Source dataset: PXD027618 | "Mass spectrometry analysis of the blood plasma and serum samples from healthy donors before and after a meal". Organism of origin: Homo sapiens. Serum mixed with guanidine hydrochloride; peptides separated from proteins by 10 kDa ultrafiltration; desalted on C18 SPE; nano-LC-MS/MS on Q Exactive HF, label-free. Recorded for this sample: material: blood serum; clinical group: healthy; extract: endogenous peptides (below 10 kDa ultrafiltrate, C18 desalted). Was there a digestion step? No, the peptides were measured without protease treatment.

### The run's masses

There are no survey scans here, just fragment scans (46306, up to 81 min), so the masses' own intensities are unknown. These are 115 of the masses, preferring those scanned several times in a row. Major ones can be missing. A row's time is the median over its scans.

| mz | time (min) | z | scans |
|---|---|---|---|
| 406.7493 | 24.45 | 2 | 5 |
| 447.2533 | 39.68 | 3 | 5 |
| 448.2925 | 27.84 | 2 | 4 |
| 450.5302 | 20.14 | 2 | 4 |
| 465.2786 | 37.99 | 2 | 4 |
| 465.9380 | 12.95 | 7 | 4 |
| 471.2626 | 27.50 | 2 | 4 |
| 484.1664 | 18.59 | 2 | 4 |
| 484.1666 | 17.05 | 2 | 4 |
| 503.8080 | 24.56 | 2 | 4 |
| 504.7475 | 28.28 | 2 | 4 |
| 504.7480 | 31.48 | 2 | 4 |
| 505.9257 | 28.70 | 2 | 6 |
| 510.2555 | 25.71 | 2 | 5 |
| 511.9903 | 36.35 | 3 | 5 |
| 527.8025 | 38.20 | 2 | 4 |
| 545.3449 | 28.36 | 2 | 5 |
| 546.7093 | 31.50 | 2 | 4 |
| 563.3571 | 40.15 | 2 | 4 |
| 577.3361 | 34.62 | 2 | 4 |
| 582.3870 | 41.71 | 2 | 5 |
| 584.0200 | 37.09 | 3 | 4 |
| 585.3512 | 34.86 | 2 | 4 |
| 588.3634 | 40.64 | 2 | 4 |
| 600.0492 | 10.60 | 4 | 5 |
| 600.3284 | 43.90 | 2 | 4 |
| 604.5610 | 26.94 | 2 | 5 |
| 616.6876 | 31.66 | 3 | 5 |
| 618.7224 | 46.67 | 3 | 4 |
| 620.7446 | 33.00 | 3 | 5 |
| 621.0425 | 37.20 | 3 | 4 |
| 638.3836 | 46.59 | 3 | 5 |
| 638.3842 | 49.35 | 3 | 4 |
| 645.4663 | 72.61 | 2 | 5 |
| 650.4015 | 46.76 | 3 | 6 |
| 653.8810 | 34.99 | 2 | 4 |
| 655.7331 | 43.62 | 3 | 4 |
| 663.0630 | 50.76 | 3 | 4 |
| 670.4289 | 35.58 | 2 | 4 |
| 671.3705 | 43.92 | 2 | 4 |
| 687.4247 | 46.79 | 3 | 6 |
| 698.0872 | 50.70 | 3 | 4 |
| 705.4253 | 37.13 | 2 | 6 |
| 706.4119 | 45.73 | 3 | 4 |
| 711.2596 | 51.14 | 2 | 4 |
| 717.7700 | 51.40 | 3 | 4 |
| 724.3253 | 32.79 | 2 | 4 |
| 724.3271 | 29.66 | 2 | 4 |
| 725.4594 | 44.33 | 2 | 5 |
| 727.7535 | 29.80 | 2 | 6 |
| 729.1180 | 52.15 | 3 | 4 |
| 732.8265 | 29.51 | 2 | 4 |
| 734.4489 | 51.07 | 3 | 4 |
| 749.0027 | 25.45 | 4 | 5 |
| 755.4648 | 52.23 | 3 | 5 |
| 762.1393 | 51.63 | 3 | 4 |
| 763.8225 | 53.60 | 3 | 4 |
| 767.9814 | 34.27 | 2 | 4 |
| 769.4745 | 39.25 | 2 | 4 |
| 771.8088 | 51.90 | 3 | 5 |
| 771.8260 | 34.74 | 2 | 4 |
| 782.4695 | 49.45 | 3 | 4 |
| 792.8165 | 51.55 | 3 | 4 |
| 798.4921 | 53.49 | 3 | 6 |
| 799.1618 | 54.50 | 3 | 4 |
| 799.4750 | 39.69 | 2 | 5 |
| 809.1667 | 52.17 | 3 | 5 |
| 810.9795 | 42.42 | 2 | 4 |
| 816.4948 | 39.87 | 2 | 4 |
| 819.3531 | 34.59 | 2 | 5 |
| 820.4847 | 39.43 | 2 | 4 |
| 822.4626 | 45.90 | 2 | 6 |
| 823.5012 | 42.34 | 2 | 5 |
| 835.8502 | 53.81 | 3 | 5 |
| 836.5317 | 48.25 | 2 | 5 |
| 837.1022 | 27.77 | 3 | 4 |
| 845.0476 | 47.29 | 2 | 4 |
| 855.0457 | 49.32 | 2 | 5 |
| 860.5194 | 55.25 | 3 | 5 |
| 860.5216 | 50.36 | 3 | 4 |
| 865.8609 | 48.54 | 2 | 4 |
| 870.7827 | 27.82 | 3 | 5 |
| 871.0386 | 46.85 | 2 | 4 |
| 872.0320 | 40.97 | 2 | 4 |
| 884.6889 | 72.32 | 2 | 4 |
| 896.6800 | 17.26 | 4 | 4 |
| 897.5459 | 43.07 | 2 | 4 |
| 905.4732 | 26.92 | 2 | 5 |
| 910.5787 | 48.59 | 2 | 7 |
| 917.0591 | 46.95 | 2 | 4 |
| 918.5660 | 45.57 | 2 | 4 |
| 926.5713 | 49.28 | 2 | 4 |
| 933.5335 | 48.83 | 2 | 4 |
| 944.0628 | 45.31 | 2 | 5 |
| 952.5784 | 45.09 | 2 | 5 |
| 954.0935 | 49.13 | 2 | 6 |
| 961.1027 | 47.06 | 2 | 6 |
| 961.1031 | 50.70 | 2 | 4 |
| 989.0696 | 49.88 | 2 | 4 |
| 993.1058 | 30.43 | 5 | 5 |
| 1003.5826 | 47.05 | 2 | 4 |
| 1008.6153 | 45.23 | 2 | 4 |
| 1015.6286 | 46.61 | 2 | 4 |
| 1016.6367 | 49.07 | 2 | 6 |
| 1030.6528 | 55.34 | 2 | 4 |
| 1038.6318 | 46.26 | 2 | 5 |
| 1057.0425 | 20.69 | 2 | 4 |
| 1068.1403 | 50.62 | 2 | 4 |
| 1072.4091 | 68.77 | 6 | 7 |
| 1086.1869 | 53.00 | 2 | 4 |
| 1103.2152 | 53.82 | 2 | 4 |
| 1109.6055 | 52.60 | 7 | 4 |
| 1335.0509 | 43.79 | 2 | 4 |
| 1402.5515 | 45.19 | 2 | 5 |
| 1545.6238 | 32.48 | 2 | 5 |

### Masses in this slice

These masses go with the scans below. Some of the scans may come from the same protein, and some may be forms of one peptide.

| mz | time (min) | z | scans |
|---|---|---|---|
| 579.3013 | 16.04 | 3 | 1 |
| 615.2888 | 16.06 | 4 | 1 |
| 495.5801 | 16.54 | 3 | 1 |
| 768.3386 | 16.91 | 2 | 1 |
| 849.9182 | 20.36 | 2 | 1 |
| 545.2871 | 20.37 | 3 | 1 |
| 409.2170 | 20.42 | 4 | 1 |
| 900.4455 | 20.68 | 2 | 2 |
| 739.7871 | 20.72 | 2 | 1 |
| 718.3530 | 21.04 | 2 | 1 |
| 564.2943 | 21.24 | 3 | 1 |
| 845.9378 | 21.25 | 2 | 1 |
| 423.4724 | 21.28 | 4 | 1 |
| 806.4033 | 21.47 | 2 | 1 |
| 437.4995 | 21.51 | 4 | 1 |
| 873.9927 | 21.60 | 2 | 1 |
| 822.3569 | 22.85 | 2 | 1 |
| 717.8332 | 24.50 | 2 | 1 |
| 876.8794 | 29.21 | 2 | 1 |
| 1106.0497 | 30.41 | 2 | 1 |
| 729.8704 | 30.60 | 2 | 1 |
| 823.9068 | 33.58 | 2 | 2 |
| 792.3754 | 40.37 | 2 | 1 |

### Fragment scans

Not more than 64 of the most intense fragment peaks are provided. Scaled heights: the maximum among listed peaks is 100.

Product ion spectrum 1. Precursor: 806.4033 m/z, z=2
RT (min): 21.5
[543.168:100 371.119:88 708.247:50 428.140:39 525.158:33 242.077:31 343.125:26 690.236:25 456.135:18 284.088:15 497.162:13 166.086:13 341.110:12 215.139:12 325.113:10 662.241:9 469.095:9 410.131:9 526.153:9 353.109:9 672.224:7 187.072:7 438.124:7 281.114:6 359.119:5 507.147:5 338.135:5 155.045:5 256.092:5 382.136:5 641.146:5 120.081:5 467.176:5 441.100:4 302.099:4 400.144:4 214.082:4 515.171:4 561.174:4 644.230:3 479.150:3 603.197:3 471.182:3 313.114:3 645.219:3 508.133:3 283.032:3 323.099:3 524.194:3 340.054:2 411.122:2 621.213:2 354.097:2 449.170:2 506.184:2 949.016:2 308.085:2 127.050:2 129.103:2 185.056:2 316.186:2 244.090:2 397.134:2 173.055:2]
Candidates, best first:
#1 DLQAQSKGNPEQTPV, 0.60
From: Vitronectin (VTN, P04004), if the peptide is right
Interpreted peaks: 215.139 y2; 316.186 y3

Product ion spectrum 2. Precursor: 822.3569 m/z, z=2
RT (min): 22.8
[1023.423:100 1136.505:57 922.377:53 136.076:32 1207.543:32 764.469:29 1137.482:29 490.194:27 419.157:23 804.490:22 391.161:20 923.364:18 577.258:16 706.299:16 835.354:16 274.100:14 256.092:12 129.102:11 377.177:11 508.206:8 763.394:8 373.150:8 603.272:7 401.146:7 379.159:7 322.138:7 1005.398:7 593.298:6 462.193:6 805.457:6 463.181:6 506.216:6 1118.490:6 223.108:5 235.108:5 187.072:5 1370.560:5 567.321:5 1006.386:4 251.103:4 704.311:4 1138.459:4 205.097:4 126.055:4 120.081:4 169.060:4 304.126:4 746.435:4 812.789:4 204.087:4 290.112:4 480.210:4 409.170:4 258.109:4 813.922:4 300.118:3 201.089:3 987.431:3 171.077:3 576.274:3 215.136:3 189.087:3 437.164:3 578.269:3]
Candidates, best first:
#1 EGSYALTSEEAERSD, 0.99
From: Caveolae-associated protein 2 (CAVIN2, O95810)
Interpreted peaks: 136.076 immonium Y; 169.060 b2-18; 171.077 int TS-18; 187.072 b2; 189.087 int TS; 201.089 int EA; 215.136 int LT; 223.108 int SY-28; 235.108 int YA; 251.103 int SY; 256.092 b3-18; 274.100 b3; 304.126 int SYA-18; 322.138 int SYA; 377.177 y3; 379.159 int GSYA; 409.170 y7-18^2+; 419.157 b4-18; 437.164 b4; 480.210 a5; 490.194 b5-18; 506.216 y4; 508.206 b5; 577.258 y5; 578.269 y5 isotope; 603.272 b6-18; 704.311 b7-18; 706.299 y6; 835.354 y7; 922.377 y8; 1005.398 y9-18; 1006.386 y9-17; 1023.423 y9; 1118.490 y10-18; 1136.505 y10; 1138.459 b11; 1207.543 y11

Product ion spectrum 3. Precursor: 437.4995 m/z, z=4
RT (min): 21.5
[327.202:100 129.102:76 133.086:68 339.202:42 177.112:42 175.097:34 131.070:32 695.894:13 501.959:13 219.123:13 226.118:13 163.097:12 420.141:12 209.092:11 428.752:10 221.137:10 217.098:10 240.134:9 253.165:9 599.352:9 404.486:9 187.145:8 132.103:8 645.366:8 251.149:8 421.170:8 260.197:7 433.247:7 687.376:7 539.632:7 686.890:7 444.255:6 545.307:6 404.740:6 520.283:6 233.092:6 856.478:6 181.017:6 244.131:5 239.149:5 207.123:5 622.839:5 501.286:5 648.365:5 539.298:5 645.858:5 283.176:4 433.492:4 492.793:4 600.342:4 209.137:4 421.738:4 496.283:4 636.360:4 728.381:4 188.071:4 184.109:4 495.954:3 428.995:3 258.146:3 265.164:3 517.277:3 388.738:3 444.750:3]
Candidates, best first:
#1 DKTLLRDEKKMEKL, 0.90
From: Talin-1 (TLN1, Q9Y490)
Interpreted peaks: 132.103 y1; 226.118 b2-18; 244.131 b2; 260.197 y2; 388.738 y6^2+; 421.738 b7^2+; 433.247 precursor-17^4+; 433.492 precursor-17^4+ isotope; 444.255 y7-18^2+; 444.750 y7-17^2+; 501.959 y12^3+; 520.283 y4; 539.298 b13^3+; 539.632 b13^3+ isotope; 636.360 y10-18^2+; 645.366 y10^2+; 645.858 y10^2+ isotope; 648.365 y5

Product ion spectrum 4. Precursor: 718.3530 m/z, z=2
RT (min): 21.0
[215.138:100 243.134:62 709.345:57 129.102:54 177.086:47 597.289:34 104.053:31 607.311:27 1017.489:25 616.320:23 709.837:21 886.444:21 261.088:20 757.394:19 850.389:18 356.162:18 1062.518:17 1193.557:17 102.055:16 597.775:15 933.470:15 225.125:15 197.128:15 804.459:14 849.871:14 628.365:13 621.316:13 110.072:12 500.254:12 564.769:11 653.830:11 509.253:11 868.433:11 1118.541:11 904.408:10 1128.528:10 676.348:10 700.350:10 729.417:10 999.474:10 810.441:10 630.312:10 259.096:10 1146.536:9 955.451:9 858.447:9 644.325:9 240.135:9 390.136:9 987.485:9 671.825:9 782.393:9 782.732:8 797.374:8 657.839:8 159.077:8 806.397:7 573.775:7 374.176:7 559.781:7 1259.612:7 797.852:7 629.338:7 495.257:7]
Candidates, best first:
#1 ELMEEKKEEITG, 0.99
From: Talin-1 (TLN1, Q9Y490)
Interpreted peaks: 102.055 a1; 104.053 immonium M; 159.077 y2-18; 177.086 y2; 215.138 a2; 225.125 b2-18; 243.134 b2; 259.096 int EE; 261.088 int ME; 356.162 b3-18; 374.176 b3; 390.136 int MEE; 500.254 b8-18^2+; 509.253 b8^2+; 564.769 b9-18^2+; 573.775 b9^2+; 597.289 y10^2+; 621.316 b10-18^2+; 630.312 b10^2+; 653.830 y11^2+; 671.825 b11-18^2+; 676.348 y6; 709.345 precursor-18^2+; 709.837 precursor-17^2+; 804.459 y7; 933.470 y8; 999.474 b8-18; 1017.489 b8; 1062.518 y9; 1118.541 a9; 1128.528 b9-18; 1146.536 b9; 1193.557 y10; 1259.612 b10

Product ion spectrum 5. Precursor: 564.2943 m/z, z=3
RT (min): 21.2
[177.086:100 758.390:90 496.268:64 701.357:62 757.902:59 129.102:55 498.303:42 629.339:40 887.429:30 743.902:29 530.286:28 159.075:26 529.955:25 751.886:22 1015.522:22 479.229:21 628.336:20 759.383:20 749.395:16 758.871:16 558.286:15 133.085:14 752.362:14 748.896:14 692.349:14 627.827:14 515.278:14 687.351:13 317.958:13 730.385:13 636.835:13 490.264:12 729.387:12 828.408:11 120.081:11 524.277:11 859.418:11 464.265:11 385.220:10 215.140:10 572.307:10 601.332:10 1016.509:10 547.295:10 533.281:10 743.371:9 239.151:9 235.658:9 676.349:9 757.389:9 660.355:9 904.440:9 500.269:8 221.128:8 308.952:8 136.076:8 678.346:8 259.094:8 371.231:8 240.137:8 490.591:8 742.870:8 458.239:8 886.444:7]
Compared with scan 4, this peptide measures about 255.17 Da heavier. The peaks in common include that scan's y2 and y6. Shifted by that mass, divided by the ion's charge: scan 4's b2 to 498.303 (b4 here), b3 to 629.339 (b5 here), b8^2+ to 636.835 (b10^2+ here), b9^2+ to 701.357 (b11^2+ here), b10^2+ to 757.902 (b12^2+ here).
Candidates, best first:
#1 VRELMEEKKEEITG, 0.99
From: Talin-1 (TLN1, Q9Y490)
Interpreted peaks: 120.081 b2-17^2+; 159.075 y2-18; 177.086 y2; 215.140 int IT; 239.151 b2-17; 259.094 int EE; 385.220 b3; 458.239 y8-18^2+; 498.303 b4; 500.269 int KEEI; 515.278 int EEKK; 558.286 precursor-18^3+; 572.307 b9^2+; 627.827 b10-18^2+; 628.336 b10-18^2+ isotope; 629.339 b5; 636.835 b10^2+; 676.349 y6; 692.349 b11-18^2+; 701.357 b11^2+; 730.385 a6; 748.896 b12-18^2+; 749.395 b12-17^2+; 757.902 b12^2+; 758.390 b6; 759.383 b6 isotope; 887.429 b7; 1015.522 b8; 1016.509 b8 isotope

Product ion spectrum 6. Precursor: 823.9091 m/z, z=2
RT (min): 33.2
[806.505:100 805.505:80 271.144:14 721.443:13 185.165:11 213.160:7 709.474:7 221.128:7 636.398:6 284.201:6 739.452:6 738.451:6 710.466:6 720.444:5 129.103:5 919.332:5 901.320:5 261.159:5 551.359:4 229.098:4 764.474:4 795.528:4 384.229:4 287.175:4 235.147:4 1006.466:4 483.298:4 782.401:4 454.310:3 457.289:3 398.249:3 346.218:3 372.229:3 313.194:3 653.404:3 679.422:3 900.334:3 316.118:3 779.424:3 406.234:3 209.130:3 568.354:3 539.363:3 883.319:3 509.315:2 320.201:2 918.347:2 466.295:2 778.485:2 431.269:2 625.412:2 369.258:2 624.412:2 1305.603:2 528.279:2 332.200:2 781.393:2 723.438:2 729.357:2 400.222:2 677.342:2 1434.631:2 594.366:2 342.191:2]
Candidates, best first:
#1 LVEGEIAEEAAEKATS, 0.90
From: Caveolae-associated protein 2 (CAVIN2, O95810)
Interpreted peaks: 185.165 a2; 213.160 b2; 342.191 b3; 406.234 y4; 528.279 b5; 677.342 y7; 1006.466 y10; 1305.603 y13; 1434.631 y14

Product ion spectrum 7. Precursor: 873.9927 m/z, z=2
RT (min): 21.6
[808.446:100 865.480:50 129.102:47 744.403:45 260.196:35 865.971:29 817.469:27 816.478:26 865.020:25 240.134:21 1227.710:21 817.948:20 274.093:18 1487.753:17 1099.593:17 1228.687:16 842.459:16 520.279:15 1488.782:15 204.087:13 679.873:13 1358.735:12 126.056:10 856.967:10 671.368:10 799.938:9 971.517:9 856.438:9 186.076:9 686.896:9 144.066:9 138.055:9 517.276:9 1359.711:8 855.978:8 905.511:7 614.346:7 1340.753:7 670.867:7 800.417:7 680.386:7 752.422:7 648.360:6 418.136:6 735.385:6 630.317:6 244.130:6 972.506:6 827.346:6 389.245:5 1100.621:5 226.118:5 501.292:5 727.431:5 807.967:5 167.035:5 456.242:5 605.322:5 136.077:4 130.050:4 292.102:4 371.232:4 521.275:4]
The same neutral mass as scan 3, in a different charge state and at about the same time. Recurring here: that scan's b2, y2, y4 and y5.
Candidates, best first:
#1 DKTLLRDEKKMEKL, 0.99
From: Talin-1 (TLN1, Q9Y490)
Interpreted peaks: 226.118 b2-18; 244.130 b2; 260.196 y2; 371.232 y3-18; 389.245 y3; 517.276 int EKKM; 520.279 y4; 521.275 y4 isotope; 614.346 b10^2+; 648.360 y5; 670.867 b11-18^2+; 671.368 b11-17^2+; 679.873 b11^2+; 680.386 b11^2+ isotope; 727.431 b6; 735.385 b12-18^2+; 744.403 b12^2+; 752.422 y12^2+; 799.938 b13-17^2+; 807.967 y13-17^2+; 808.446 b13^2+; 816.478 y13^2+; 842.459 b7; 865.020 precursor-18^2+; 865.480 precursor-17^2+; 865.971 precursor-17^2+ isotope; 905.511 y7; 971.517 b8; 972.506 b8 isotope; 1099.593 b9; 1227.710 b10; 1340.753 b11-18; 1358.735 b11; 1487.753 b12

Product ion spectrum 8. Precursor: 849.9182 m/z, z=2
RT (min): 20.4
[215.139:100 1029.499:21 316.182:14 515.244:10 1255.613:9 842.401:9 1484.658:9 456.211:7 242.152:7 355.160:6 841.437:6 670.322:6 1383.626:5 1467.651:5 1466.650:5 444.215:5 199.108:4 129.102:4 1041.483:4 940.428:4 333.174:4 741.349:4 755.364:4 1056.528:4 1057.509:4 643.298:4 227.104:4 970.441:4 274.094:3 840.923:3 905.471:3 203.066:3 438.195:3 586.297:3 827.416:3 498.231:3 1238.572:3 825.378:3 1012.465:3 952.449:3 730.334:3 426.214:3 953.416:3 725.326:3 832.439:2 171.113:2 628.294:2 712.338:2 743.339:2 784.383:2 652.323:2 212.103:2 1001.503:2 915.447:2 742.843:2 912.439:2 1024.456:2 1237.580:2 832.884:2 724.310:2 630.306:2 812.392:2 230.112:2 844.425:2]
Candidates, best first:
#1 SDLQAQSKGNPEQTPV, 0.99
From: Vitronectin (VTN, P04004)
Interpreted peaks: 171.113 int TP-28; 199.108 int TP; 203.066 b2; 212.103 int NP; 215.139 y2; 227.104 int PE; 230.112 int QT; 242.152 int LQ; 316.182 y3; 355.160 int PEQ; 444.215 b4; 456.211 int PEQT; 498.231 b5-17; 515.244 b5; 628.294 b12^2+; 643.298 b6; 652.323 y6-18; 670.322 y6; 712.338 b7-18; 730.334 b7; 742.843 b14^2+; 743.339 b14^2+ isotope; 784.383 y7; 840.923 precursor-18^2+; 841.437 precursor-18^2+ isotope; 915.447 b9; 952.449 y9-17; 1001.503 a10; 1012.465 b10-17; 1029.499 b10; 1056.528 y10; 1237.580 b12-18; 1238.572 b12-17; 1255.613 b12; 1383.626 b13; 1466.650 b14-18; 1467.651 b14-17; 1484.658 b14

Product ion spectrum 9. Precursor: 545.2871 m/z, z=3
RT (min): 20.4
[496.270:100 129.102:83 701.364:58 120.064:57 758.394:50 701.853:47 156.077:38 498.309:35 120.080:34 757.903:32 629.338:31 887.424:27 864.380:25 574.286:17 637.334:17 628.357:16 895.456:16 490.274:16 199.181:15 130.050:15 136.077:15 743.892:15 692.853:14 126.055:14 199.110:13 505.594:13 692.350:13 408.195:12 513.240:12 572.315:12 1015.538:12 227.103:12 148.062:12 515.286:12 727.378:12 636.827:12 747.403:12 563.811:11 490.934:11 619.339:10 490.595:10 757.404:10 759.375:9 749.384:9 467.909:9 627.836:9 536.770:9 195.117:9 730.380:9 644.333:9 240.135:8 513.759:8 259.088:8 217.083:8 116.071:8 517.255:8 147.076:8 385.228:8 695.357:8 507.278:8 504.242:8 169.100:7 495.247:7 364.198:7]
Relative to scan 5, the neutral mass is about 57.02 Da lighter. Recurring here: scan 5's b5, b6, b7, b8, b9^2+, b10^2+, b11^2+ and b12^2+. Shifted by that mass: that scan's y2 to 120.064 (y1 here), y6 to 619.339 (y5 here).
Candidates, best first:
#1 VRELMEEKKEEIT, 0.99
From: Talin-1 (TLN1, Q9Y490)
Interpreted peaks: 120.064 y1; 120.080 b2-17^2+; 385.228 b3; 498.309 b4; 515.286 int EEKK; 563.811 b9-17^2+; 572.315 b9^2+; 619.339 y5; 627.836 b10-18^2+; 629.338 b5; 636.827 b10^2+; 637.334 b10^2+ isotope; 692.350 b11-18^2+; 692.853 b11-17^2+; 701.364 b11^2+; 730.380 y6-17; 747.403 y6; 749.384 b12-17^2+; 757.903 b12^2+; 758.394 b6; 759.375 y12-17^2+; 887.424 b7; 1015.538 b8

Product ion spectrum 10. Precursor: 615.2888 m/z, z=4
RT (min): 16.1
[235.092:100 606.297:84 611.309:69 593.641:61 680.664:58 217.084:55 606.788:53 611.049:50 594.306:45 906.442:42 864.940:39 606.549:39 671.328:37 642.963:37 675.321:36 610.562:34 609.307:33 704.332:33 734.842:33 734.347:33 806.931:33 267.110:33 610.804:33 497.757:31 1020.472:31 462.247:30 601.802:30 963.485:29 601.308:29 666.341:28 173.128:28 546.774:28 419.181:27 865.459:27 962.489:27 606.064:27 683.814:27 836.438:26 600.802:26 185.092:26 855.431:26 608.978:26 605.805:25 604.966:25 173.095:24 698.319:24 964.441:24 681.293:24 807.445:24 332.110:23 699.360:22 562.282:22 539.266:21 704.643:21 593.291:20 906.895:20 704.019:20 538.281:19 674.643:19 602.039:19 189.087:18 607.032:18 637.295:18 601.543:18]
Candidates, best first:
#1 KVREGESHAENETKSEDLPSSE, 0.90
From: Caveolae-associated protein 2 (CAVIN2, O95810)
Interpreted peaks: 217.084 y2-18; 235.092 y2; 332.110 int SED; 419.181 y4; 462.247 b8^2+; 497.757 b9^2+; 546.774 y10^2+; 562.282 b10^2+; 610.804 precursor-18^4+; 611.049 precursor-17^4+; 611.309 precursor-17^4+ isotope; 642.963 b17^3+; 675.321 b12-17^2+; 680.664 b18^3+; 683.814 b12^2+; 699.360 b6; 734.347 b13^2+; 734.842 b13^2+ isotope; 906.442 b16^2+; 964.441 y18-18^2+; 1020.472 b18^2+

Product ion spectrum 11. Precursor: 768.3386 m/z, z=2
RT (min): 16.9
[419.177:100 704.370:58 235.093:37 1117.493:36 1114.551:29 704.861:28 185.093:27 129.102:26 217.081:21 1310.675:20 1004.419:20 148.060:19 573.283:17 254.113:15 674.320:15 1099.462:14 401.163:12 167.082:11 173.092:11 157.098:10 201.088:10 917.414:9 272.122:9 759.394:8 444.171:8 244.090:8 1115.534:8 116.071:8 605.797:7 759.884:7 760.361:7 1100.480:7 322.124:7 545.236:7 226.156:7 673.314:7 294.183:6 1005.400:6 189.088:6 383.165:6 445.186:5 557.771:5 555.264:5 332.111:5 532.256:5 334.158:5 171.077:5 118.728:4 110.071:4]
Candidates, best first:
#1 AENETKSEDLPSSE, 0.99
From: Caveolae-associated protein 2 (CAVIN2, O95810)
Interpreted peaks: 148.060 y1; 157.098 int PS-28; 167.082 int PS-18; 173.092 a2; 185.093 int PS; 201.088 b2; 217.081 y2-18; 235.093 y2; 244.090 int EN; 254.113 int PSS-18; 272.122 int PSS; 322.124 y3; 332.111 int SED; 401.163 y4-18; 419.177 y4; 444.171 b4; 445.186 int SEDL; 532.256 y5; 673.314 b6; 760.361 b7; 1004.419 b9; 1100.480 b10-17; 1117.493 b10

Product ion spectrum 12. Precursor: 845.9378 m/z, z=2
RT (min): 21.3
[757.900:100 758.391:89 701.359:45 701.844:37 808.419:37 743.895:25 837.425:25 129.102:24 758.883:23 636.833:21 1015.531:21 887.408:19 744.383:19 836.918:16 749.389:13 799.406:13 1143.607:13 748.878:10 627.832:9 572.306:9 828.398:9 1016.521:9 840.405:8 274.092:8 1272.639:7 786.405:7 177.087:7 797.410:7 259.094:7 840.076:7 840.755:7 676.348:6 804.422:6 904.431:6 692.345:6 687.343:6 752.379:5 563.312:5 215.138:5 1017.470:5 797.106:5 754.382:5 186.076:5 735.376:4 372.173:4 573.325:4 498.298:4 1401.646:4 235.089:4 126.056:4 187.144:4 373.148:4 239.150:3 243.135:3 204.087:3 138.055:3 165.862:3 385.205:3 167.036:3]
Same neutral mass as scan 5, at another charge and at about the same time. Shared peaks include that scan's b6, b8, b9^2+, b10^2+, b11^2+, b12^2+, y2 and y6.
Candidates, best first:
#1 VRELMEEKKEEITG, 0.99
From: Talin-1 (TLN1, Q9Y490)
Interpreted peaks: 177.087 y2; 187.144 int IT-28; 215.138 int IT; 239.150 b2-17; 243.135 int EL; 259.094 int EE; 372.173 int EEI; 385.205 b3; 498.298 b4; 563.312 b9-18^2+; 572.306 b9^2+; 627.832 b10-18^2+; 636.833 b10^2+; 676.348 y6; 692.345 b11-18^2+; 701.359 b11^2+; 748.878 b12-18^2+; 749.389 b12-17^2+; 757.900 b12^2+; 758.391 b6; 786.405 y7-18; 799.406 b13-18^2+; 804.422 y7; 808.419 b13^2+; 836.918 precursor-18^2+; 837.425 precursor-17^2+; 887.408 b7; 1015.531 b8; 1016.521 b8 isotope; 1143.607 b9; 1272.639 b10

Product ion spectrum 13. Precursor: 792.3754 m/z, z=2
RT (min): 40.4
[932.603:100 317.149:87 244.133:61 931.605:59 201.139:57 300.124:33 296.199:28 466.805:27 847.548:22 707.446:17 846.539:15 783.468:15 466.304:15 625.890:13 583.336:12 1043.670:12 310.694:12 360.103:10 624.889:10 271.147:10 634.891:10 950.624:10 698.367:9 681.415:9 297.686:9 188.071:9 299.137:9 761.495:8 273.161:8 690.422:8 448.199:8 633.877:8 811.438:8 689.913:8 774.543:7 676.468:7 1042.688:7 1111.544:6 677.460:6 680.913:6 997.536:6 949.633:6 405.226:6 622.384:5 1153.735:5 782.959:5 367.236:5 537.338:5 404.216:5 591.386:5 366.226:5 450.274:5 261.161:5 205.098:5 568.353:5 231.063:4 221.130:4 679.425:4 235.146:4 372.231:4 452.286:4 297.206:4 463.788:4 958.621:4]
Candidates, best first:
#1 DDELNWLDHGRTL, 0.90
From: Talin-1 (TLN1, Q9Y490)
Interpreted peaks: 231.063 b2; 360.103 b3; 372.231 y3-17; 583.336 y5; 698.367 y6; 811.438 y7; 997.536 y8; 1111.544 y9

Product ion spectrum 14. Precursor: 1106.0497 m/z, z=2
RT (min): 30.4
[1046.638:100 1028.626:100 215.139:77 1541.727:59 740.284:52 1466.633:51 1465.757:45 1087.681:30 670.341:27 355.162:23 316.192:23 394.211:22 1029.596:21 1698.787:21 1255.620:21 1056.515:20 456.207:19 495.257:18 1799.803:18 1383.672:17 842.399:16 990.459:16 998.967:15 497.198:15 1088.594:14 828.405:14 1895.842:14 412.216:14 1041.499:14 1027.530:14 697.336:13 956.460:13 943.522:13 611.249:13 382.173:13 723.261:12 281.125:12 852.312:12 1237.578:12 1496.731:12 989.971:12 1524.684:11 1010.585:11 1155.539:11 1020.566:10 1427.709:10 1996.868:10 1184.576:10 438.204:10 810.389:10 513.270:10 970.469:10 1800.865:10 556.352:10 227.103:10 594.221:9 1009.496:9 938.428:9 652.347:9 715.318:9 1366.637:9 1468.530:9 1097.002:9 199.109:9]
Relative to scan 8, the neutral mass is about 512.26 Da heavier. Shared peaks include that scan's y2 and y10. Shifted by that mass: scan 8's b2 to 715.318 (b8 here), b4 to 956.460 (b10 here), b5 to 1027.530 (b11 here), b6 to 1155.539 (b12 here), b9 to 1427.709 (b15 here).
Candidates, best first:
#1 GGPSLTSDLQAQSKGNPEQTPV, 0.99
From: Vitronectin (VTN, P04004)
Interpreted peaks: 199.109 int TP; 215.139 y2; 227.103 int PE; 281.125 b4-18; 316.192 y3; 355.162 int PEQ; 394.211 b5-18; 412.216 b5; 456.207 int PEQT; 495.257 b6-18; 513.270 b6; 652.347 y6-18; 670.341 y6; 697.336 b8-18; 715.318 b8; 810.389 b9-18; 828.405 b9; 938.428 b10-18; 956.460 b10; 989.971 b20-18^2+; 990.459 b20-17^2+; 998.967 b20^2+; 1009.496 b11-18; 1027.530 b11; 1056.515 y10; 1097.002 precursor-18^2+; 1155.539 b12; 1184.576 y11; 1237.578 y12-18; 1255.620 y12; 1366.637 y13-17; 1383.672 y13; 1427.709 b15; 1496.731 y14; 1524.684 b16-17; 1541.727 b16; 1698.787 y16; 1799.803 y17; 1895.842 b19; 1996.868 b20

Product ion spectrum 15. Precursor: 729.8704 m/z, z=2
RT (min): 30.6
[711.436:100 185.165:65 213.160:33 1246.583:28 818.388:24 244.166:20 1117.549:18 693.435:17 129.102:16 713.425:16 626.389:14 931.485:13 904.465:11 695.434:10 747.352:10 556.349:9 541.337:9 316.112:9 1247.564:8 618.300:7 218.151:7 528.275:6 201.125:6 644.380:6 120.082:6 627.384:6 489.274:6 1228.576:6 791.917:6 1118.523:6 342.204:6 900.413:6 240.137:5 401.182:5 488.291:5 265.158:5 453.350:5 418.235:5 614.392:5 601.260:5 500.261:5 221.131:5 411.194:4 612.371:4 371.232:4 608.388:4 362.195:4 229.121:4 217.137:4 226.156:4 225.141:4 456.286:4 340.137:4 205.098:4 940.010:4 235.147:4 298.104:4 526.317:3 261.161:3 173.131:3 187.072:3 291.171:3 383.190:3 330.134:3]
Against scan 6, this peptide measures about 188.08 Da lighter. The peaks in common include scan 6's b2 and b5. Shifted by that mass: that scan's y4 to 218.151 (y2 here), y7 to 489.274 (y5 here), y10 to 818.388 (y8 here), y13 to 1117.549 (y11 here).
Candidates, best first:
#1 LVEGEIAEEAAEKA, 0.99
From: Caveolae-associated protein 2 (CAVIN2, O95810)
Interpreted peaks: 185.165 a2; 201.125 y2-17; 213.160 b2; 218.151 y2; 298.104 int EGE-18; 316.112 int EGE; 330.134 int AEE; 342.204 b3; 401.182 y8-17^2+; 418.235 y4; 489.274 y5; 528.275 b5; 618.300 y6; 747.352 y7; 818.388 y8; 931.485 y9; 1117.549 y11; 1228.576 y12-18; 1246.583 y12

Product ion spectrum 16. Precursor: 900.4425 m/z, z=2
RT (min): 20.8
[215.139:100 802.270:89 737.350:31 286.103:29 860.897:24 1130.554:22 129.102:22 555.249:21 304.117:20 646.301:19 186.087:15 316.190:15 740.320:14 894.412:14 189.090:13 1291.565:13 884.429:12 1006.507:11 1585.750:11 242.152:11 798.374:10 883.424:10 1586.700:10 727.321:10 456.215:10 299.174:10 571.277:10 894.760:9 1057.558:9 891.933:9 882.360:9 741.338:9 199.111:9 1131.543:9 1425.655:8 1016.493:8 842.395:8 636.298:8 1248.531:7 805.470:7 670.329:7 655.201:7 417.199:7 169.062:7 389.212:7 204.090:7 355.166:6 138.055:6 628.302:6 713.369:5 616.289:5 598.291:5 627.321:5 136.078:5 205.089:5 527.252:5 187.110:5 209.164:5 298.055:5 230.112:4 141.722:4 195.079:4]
Compared with scan 8, the neutral mass is about 101.05 Da heavier. Shared peaks include scan 8's y2, y3 and y6. Shifted by that mass: scan 8's b2 to 304.117 (b3 here), b5 to 616.289 (b6 here), b9 to 1016.493 (b10 here), b10 to 1130.554 (b11 here).
Candidates, best first:
#1 TSDLQAQSKGNPEQTPV, 0.99
From: Vitronectin (VTN, P04004)
Interpreted peaks: 189.090 b2; 215.139 y2; 286.103 b3-18; 304.117 b3; 316.190 y3; 355.166 int PEQ; 417.199 b4; 456.215 int PEQT; 527.252 b5-18; 598.291 b6-18; 616.289 b6; 628.302 y12^2+; 670.329 y6; 727.321 b7-17; 891.933 precursor-17^2+; 1016.493 b10; 1130.554 b11; 1131.543 b11 isotope; 1585.750 b15

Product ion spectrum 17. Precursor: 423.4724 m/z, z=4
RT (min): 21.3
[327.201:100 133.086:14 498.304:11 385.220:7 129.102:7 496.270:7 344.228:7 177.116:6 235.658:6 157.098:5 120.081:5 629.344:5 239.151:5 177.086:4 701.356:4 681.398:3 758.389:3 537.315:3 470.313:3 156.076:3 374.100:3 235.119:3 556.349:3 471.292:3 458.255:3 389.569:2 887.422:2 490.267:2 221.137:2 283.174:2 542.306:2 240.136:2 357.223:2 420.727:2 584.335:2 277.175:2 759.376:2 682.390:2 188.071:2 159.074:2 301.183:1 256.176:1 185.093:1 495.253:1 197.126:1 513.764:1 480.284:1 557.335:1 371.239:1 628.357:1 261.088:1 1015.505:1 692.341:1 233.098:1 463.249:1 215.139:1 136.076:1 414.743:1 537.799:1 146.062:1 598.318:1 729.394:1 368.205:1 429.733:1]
The same neutral mass as scan 12, at another charge and at about the same time. Shared peaks include that scan's b4, b6, b7, b11^2+ and y2.
Candidates, best first:
#1 VRELMEEKKEEITG, 0.99
From: Talin-1 (TLN1, Q9Y490)
Interpreted peaks: 120.081 b2-17^2+; 159.074 y2-18; 177.086 y2; 239.151 b2-17; 256.176 b2; 357.223 a3; 385.220 b3; 470.313 a4; 480.284 b4-18; 498.304 b4; 629.344 b5; 692.341 b11-18^2+; 701.356 b11^2+; 758.389 b6; 887.422 b7; 1015.505 b8

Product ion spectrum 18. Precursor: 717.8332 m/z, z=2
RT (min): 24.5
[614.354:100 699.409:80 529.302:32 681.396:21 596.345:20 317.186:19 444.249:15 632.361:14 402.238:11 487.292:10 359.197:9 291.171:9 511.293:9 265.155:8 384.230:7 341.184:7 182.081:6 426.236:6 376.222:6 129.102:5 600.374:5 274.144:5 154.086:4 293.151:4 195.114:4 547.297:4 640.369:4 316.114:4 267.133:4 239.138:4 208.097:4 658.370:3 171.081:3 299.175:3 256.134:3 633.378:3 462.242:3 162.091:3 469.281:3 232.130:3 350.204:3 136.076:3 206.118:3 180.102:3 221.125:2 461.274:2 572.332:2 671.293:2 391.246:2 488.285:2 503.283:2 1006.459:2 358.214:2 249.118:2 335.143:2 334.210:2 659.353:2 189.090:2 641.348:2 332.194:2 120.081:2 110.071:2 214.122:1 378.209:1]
Candidates, best first:
#1 EGEIAEEAAEKATS, 0.60
From: Caveolae-associated protein 2 (CAVIN2, O95810), if the peptide is right
Interpreted peaks: 189.090 y2-18; 316.114 b3; 659.353 y7-18; 1006.459 y10

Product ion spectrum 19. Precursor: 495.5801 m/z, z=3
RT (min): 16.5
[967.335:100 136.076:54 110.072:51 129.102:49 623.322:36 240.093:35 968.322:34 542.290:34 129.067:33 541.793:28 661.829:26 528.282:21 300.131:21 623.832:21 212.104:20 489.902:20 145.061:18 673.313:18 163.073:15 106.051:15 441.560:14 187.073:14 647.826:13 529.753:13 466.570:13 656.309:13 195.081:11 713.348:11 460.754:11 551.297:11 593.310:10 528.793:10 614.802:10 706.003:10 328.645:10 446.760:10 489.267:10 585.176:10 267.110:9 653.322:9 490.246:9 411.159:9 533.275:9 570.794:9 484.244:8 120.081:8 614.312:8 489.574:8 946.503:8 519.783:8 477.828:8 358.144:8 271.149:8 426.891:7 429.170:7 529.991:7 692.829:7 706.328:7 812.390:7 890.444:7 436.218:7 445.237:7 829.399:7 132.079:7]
Candidates, best first:
#1 [Gln->pyro-Glu]-QQYNRVGKVEHGS, 0.99
From: Talin-1 (TLN1, Q9Y490)
Interpreted peaks: 106.051 y1; 110.072 immonium H; 136.076 immonium Y; 145.061 y2-18; 163.073 y2; 212.104 a2; 240.093 b2; 267.110 int EH; 271.149 int NR; 300.131 y3; 328.645 b5-17^2+; 411.159 y4-18; 429.170 y4; 489.574 precursor-18^3+; 489.902 precursor-17^3+; 519.783 b9-18^2+; 528.793 b9^2+; 533.275 y10-17^2+; 541.793 y10^2+; 542.290 y10^2+ isotope; 593.310 b10^2+; 614.312 y11-18^2+; 614.802 y11-17^2+; 623.322 y11^2+; 623.832 y11^2+ isotope; 653.322 b11-17^2+; 661.829 b11^2+; 673.313 b5; 713.348 y7; 812.390 b7-17; 829.399 b7

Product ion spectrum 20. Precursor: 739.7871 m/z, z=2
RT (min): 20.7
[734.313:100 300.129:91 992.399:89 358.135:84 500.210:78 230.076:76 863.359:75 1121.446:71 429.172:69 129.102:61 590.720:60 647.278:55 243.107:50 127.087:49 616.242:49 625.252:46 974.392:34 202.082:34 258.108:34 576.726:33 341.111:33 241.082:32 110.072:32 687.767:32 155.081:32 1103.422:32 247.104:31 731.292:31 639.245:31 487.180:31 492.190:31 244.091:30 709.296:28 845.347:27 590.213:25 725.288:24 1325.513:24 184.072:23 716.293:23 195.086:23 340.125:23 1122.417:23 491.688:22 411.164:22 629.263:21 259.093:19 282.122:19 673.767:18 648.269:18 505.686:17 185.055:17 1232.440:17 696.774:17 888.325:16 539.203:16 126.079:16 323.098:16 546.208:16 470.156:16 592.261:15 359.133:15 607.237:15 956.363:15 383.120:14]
Candidates, best first:
#1 NDQEEESFAEGHS, 0.99
From: Caveolae-associated protein 2 (CAVIN2, O95810)
Interpreted peaks: 110.072 immonium H; 195.086 int GH; 202.082 a2; 230.076 b2; 241.082 int EE-18; 243.107 y2; 244.091 int DQ; 258.108 int QE; 259.093 int EE; 282.122 y3-18; 300.129 y3; 340.125 b3-18; 341.111 b3-17; 358.135 b3; 359.133 b3 isotope; 411.164 y4-18; 429.172 y4; 470.156 b4-17; 487.180 b4; 500.210 y5; 625.252 y11^2+; 629.263 y6-18; 647.278 y6; 673.767 y12-18^2+; 716.293 y7-18; 734.313 y7; 845.347 y8-18; 863.359 y8; 974.392 y9-18; 992.399 y9; 1103.422 y10-18; 1121.446 y10

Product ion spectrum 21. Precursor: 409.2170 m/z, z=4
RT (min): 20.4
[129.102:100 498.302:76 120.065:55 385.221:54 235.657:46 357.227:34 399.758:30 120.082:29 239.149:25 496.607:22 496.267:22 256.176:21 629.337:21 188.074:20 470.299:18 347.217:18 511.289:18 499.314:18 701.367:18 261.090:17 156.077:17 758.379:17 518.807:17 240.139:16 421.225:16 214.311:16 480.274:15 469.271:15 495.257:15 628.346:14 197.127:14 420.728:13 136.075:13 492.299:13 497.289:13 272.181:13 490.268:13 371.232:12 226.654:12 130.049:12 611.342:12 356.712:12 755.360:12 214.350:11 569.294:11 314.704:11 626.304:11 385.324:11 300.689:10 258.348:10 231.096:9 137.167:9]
Same neutral mass as scan 9, in a different charge state and at about the same time. The peaks in common include scan 9's b3, b4, b5, b6, b11^2+ and y1.
Candidates, best first:
#1 VRELMEEKKEEIT, 0.99
From: Talin-1 (TLN1, Q9Y490)
Interpreted peaks: 120.065 y1; 120.082 b2-17^2+; 239.149 b2-17; 256.176 b2; 357.227 a3; 385.221 b3; 480.274 b4-18; 498.302 b4; 499.314 b4 isotope; 611.342 b5-18; 628.346 b10-17^2+; 629.337 b5; 701.367 b11^2+; 758.379 b6

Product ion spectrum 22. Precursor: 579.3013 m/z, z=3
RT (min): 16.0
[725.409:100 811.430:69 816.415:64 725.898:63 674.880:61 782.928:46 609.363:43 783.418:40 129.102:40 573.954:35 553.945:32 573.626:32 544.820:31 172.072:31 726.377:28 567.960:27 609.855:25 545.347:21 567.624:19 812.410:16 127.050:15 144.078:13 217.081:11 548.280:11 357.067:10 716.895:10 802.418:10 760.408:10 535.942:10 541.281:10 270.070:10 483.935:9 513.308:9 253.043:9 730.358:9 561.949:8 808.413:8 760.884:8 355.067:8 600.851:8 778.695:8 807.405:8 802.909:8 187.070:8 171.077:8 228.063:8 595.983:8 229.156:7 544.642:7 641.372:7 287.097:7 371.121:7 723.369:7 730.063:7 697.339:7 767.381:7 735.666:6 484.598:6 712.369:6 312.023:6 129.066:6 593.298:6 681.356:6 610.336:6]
Candidates, best first:
#1 NGDTMEYRKKQRPL, 0.99
From: Talin-1 (TLN1, Q9Y490)
Interpreted peaks: 144.078 a2; 172.072 b2; 217.081 int DT; 229.156 y2; 270.070 b3-17; 287.097 b3; 371.121 b4-17; 483.935 y11^3+; 513.308 y4; 541.281 y13^3+; 573.626 precursor-17^3+; 573.954 precursor-17^3+ isotope; 600.851 y9-17^2+; 609.363 y9^2+; 609.855 y9^2+ isotope; 674.880 y10^2+; 716.895 y11-17^2+; 725.409 y11^2+; 725.898 y11^2+ isotope; 782.928 y12^2+; 783.418 y12^2+ isotope; 802.418 y13-18^2+; 802.909 b13^2+; 811.430 y13^2+

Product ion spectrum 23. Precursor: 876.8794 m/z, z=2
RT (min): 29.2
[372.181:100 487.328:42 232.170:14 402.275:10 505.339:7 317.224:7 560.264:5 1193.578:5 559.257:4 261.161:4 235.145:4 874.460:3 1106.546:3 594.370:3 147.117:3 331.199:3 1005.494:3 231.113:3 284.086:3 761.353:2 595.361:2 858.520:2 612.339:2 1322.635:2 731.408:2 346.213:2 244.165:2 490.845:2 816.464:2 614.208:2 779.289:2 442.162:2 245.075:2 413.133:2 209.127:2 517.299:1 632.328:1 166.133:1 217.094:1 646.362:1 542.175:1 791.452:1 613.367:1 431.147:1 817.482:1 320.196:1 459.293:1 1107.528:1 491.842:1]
Candidates, best first:
#1 EGDEESTMLEDSVSPK, 0.90
From: Talin-1 (TLN1, Q9Y490)
Interpreted peaks: 147.117 y1; 244.165 y2; 284.086 b3-18; 331.199 y3; 413.133 b4-18; 431.147 b4; 517.299 y5; 542.175 b5-18; 632.328 y6; 761.353 y7; 874.460 y8; 1005.494 y9; 1106.546 y10; 1193.578 y11; 1322.635 y12

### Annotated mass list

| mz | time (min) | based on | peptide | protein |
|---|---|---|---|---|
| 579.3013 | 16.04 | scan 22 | NGDTMEYRKKQRPL | TLN1 |
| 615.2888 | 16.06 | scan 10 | KVREGESHAENETKSEDLPSSE | CAVIN2 |
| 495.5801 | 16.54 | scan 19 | [Gln->pyro-Glu]-QQYNRVGKVEHGS | TLN1 |
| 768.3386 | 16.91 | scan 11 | AENETKSEDLPSSE | CAVIN2 |
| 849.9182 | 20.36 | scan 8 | SDLQAQSKGNPEQTPV | VTN |
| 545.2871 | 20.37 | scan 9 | VRELMEEKKEEIT | TLN1 |
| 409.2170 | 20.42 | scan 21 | VRELMEEKKEEIT | TLN1 |
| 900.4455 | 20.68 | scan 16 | TSDLQAQSKGNPEQTPV | VTN |
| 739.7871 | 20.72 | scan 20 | NDQEEESFAEGHS | CAVIN2 |
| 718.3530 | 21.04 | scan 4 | ELMEEKKEEITG | TLN1 |
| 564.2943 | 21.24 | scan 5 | VRELMEEKKEEITG | TLN1 |
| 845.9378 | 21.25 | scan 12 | VRELMEEKKEEITG | TLN1 |
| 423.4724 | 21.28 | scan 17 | VRELMEEKKEEITG | TLN1 |
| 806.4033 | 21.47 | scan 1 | DLQAQSKGNPEQTPV (uncertain) | VTN, if the peptide is right |
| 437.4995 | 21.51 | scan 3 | DKTLLRDEKKMEKL | TLN1 |
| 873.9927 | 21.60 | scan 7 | DKTLLRDEKKMEKL | TLN1 |
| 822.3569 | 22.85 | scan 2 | EGSYALTSEEAERSD | CAVIN2 |
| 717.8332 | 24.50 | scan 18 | EGEIAEEAAEKATS (uncertain) | CAVIN2, if the peptide is right |
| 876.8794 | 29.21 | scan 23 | EGDEESTMLEDSVSPK | TLN1 |
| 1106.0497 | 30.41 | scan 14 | GGPSLTSDLQAQSKGNPEQTPV | VTN |
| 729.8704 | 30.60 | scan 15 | LVEGEIAEEAAEKA | CAVIN2 |
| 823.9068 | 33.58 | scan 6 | LVEGEIAEEAAEKATS | CAVIN2 |
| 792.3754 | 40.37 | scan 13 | DDELNWLDHGRTL | TLN1 |

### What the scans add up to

- Scans 2, 6, 10, 11, 15 and 20: 6 peptides of Caveolae-associated protein 2 (CAVIN2, O95810). These scans cover residues 301-322, 326-338, 346-361 and 396-410 of its 425 residues. Scan 18 may belong here too.
- Scans 3, 4, 5, 7, 9, 12, 13, 17, 19, 21, 22 and 23: 8 peptides of Talin-1 (TLN1, Q9Y490). These scans cover residues 75-88, 130-143, 148-161, 168-180, 412-427 and 434-446 of its 2541 residues.
- Scans 8, 14 and 16: 3 peptides of Vitronectin (VTN, P04004). These scans cover residues 94-115 of its 478 residues. Scan 1 may belong here too.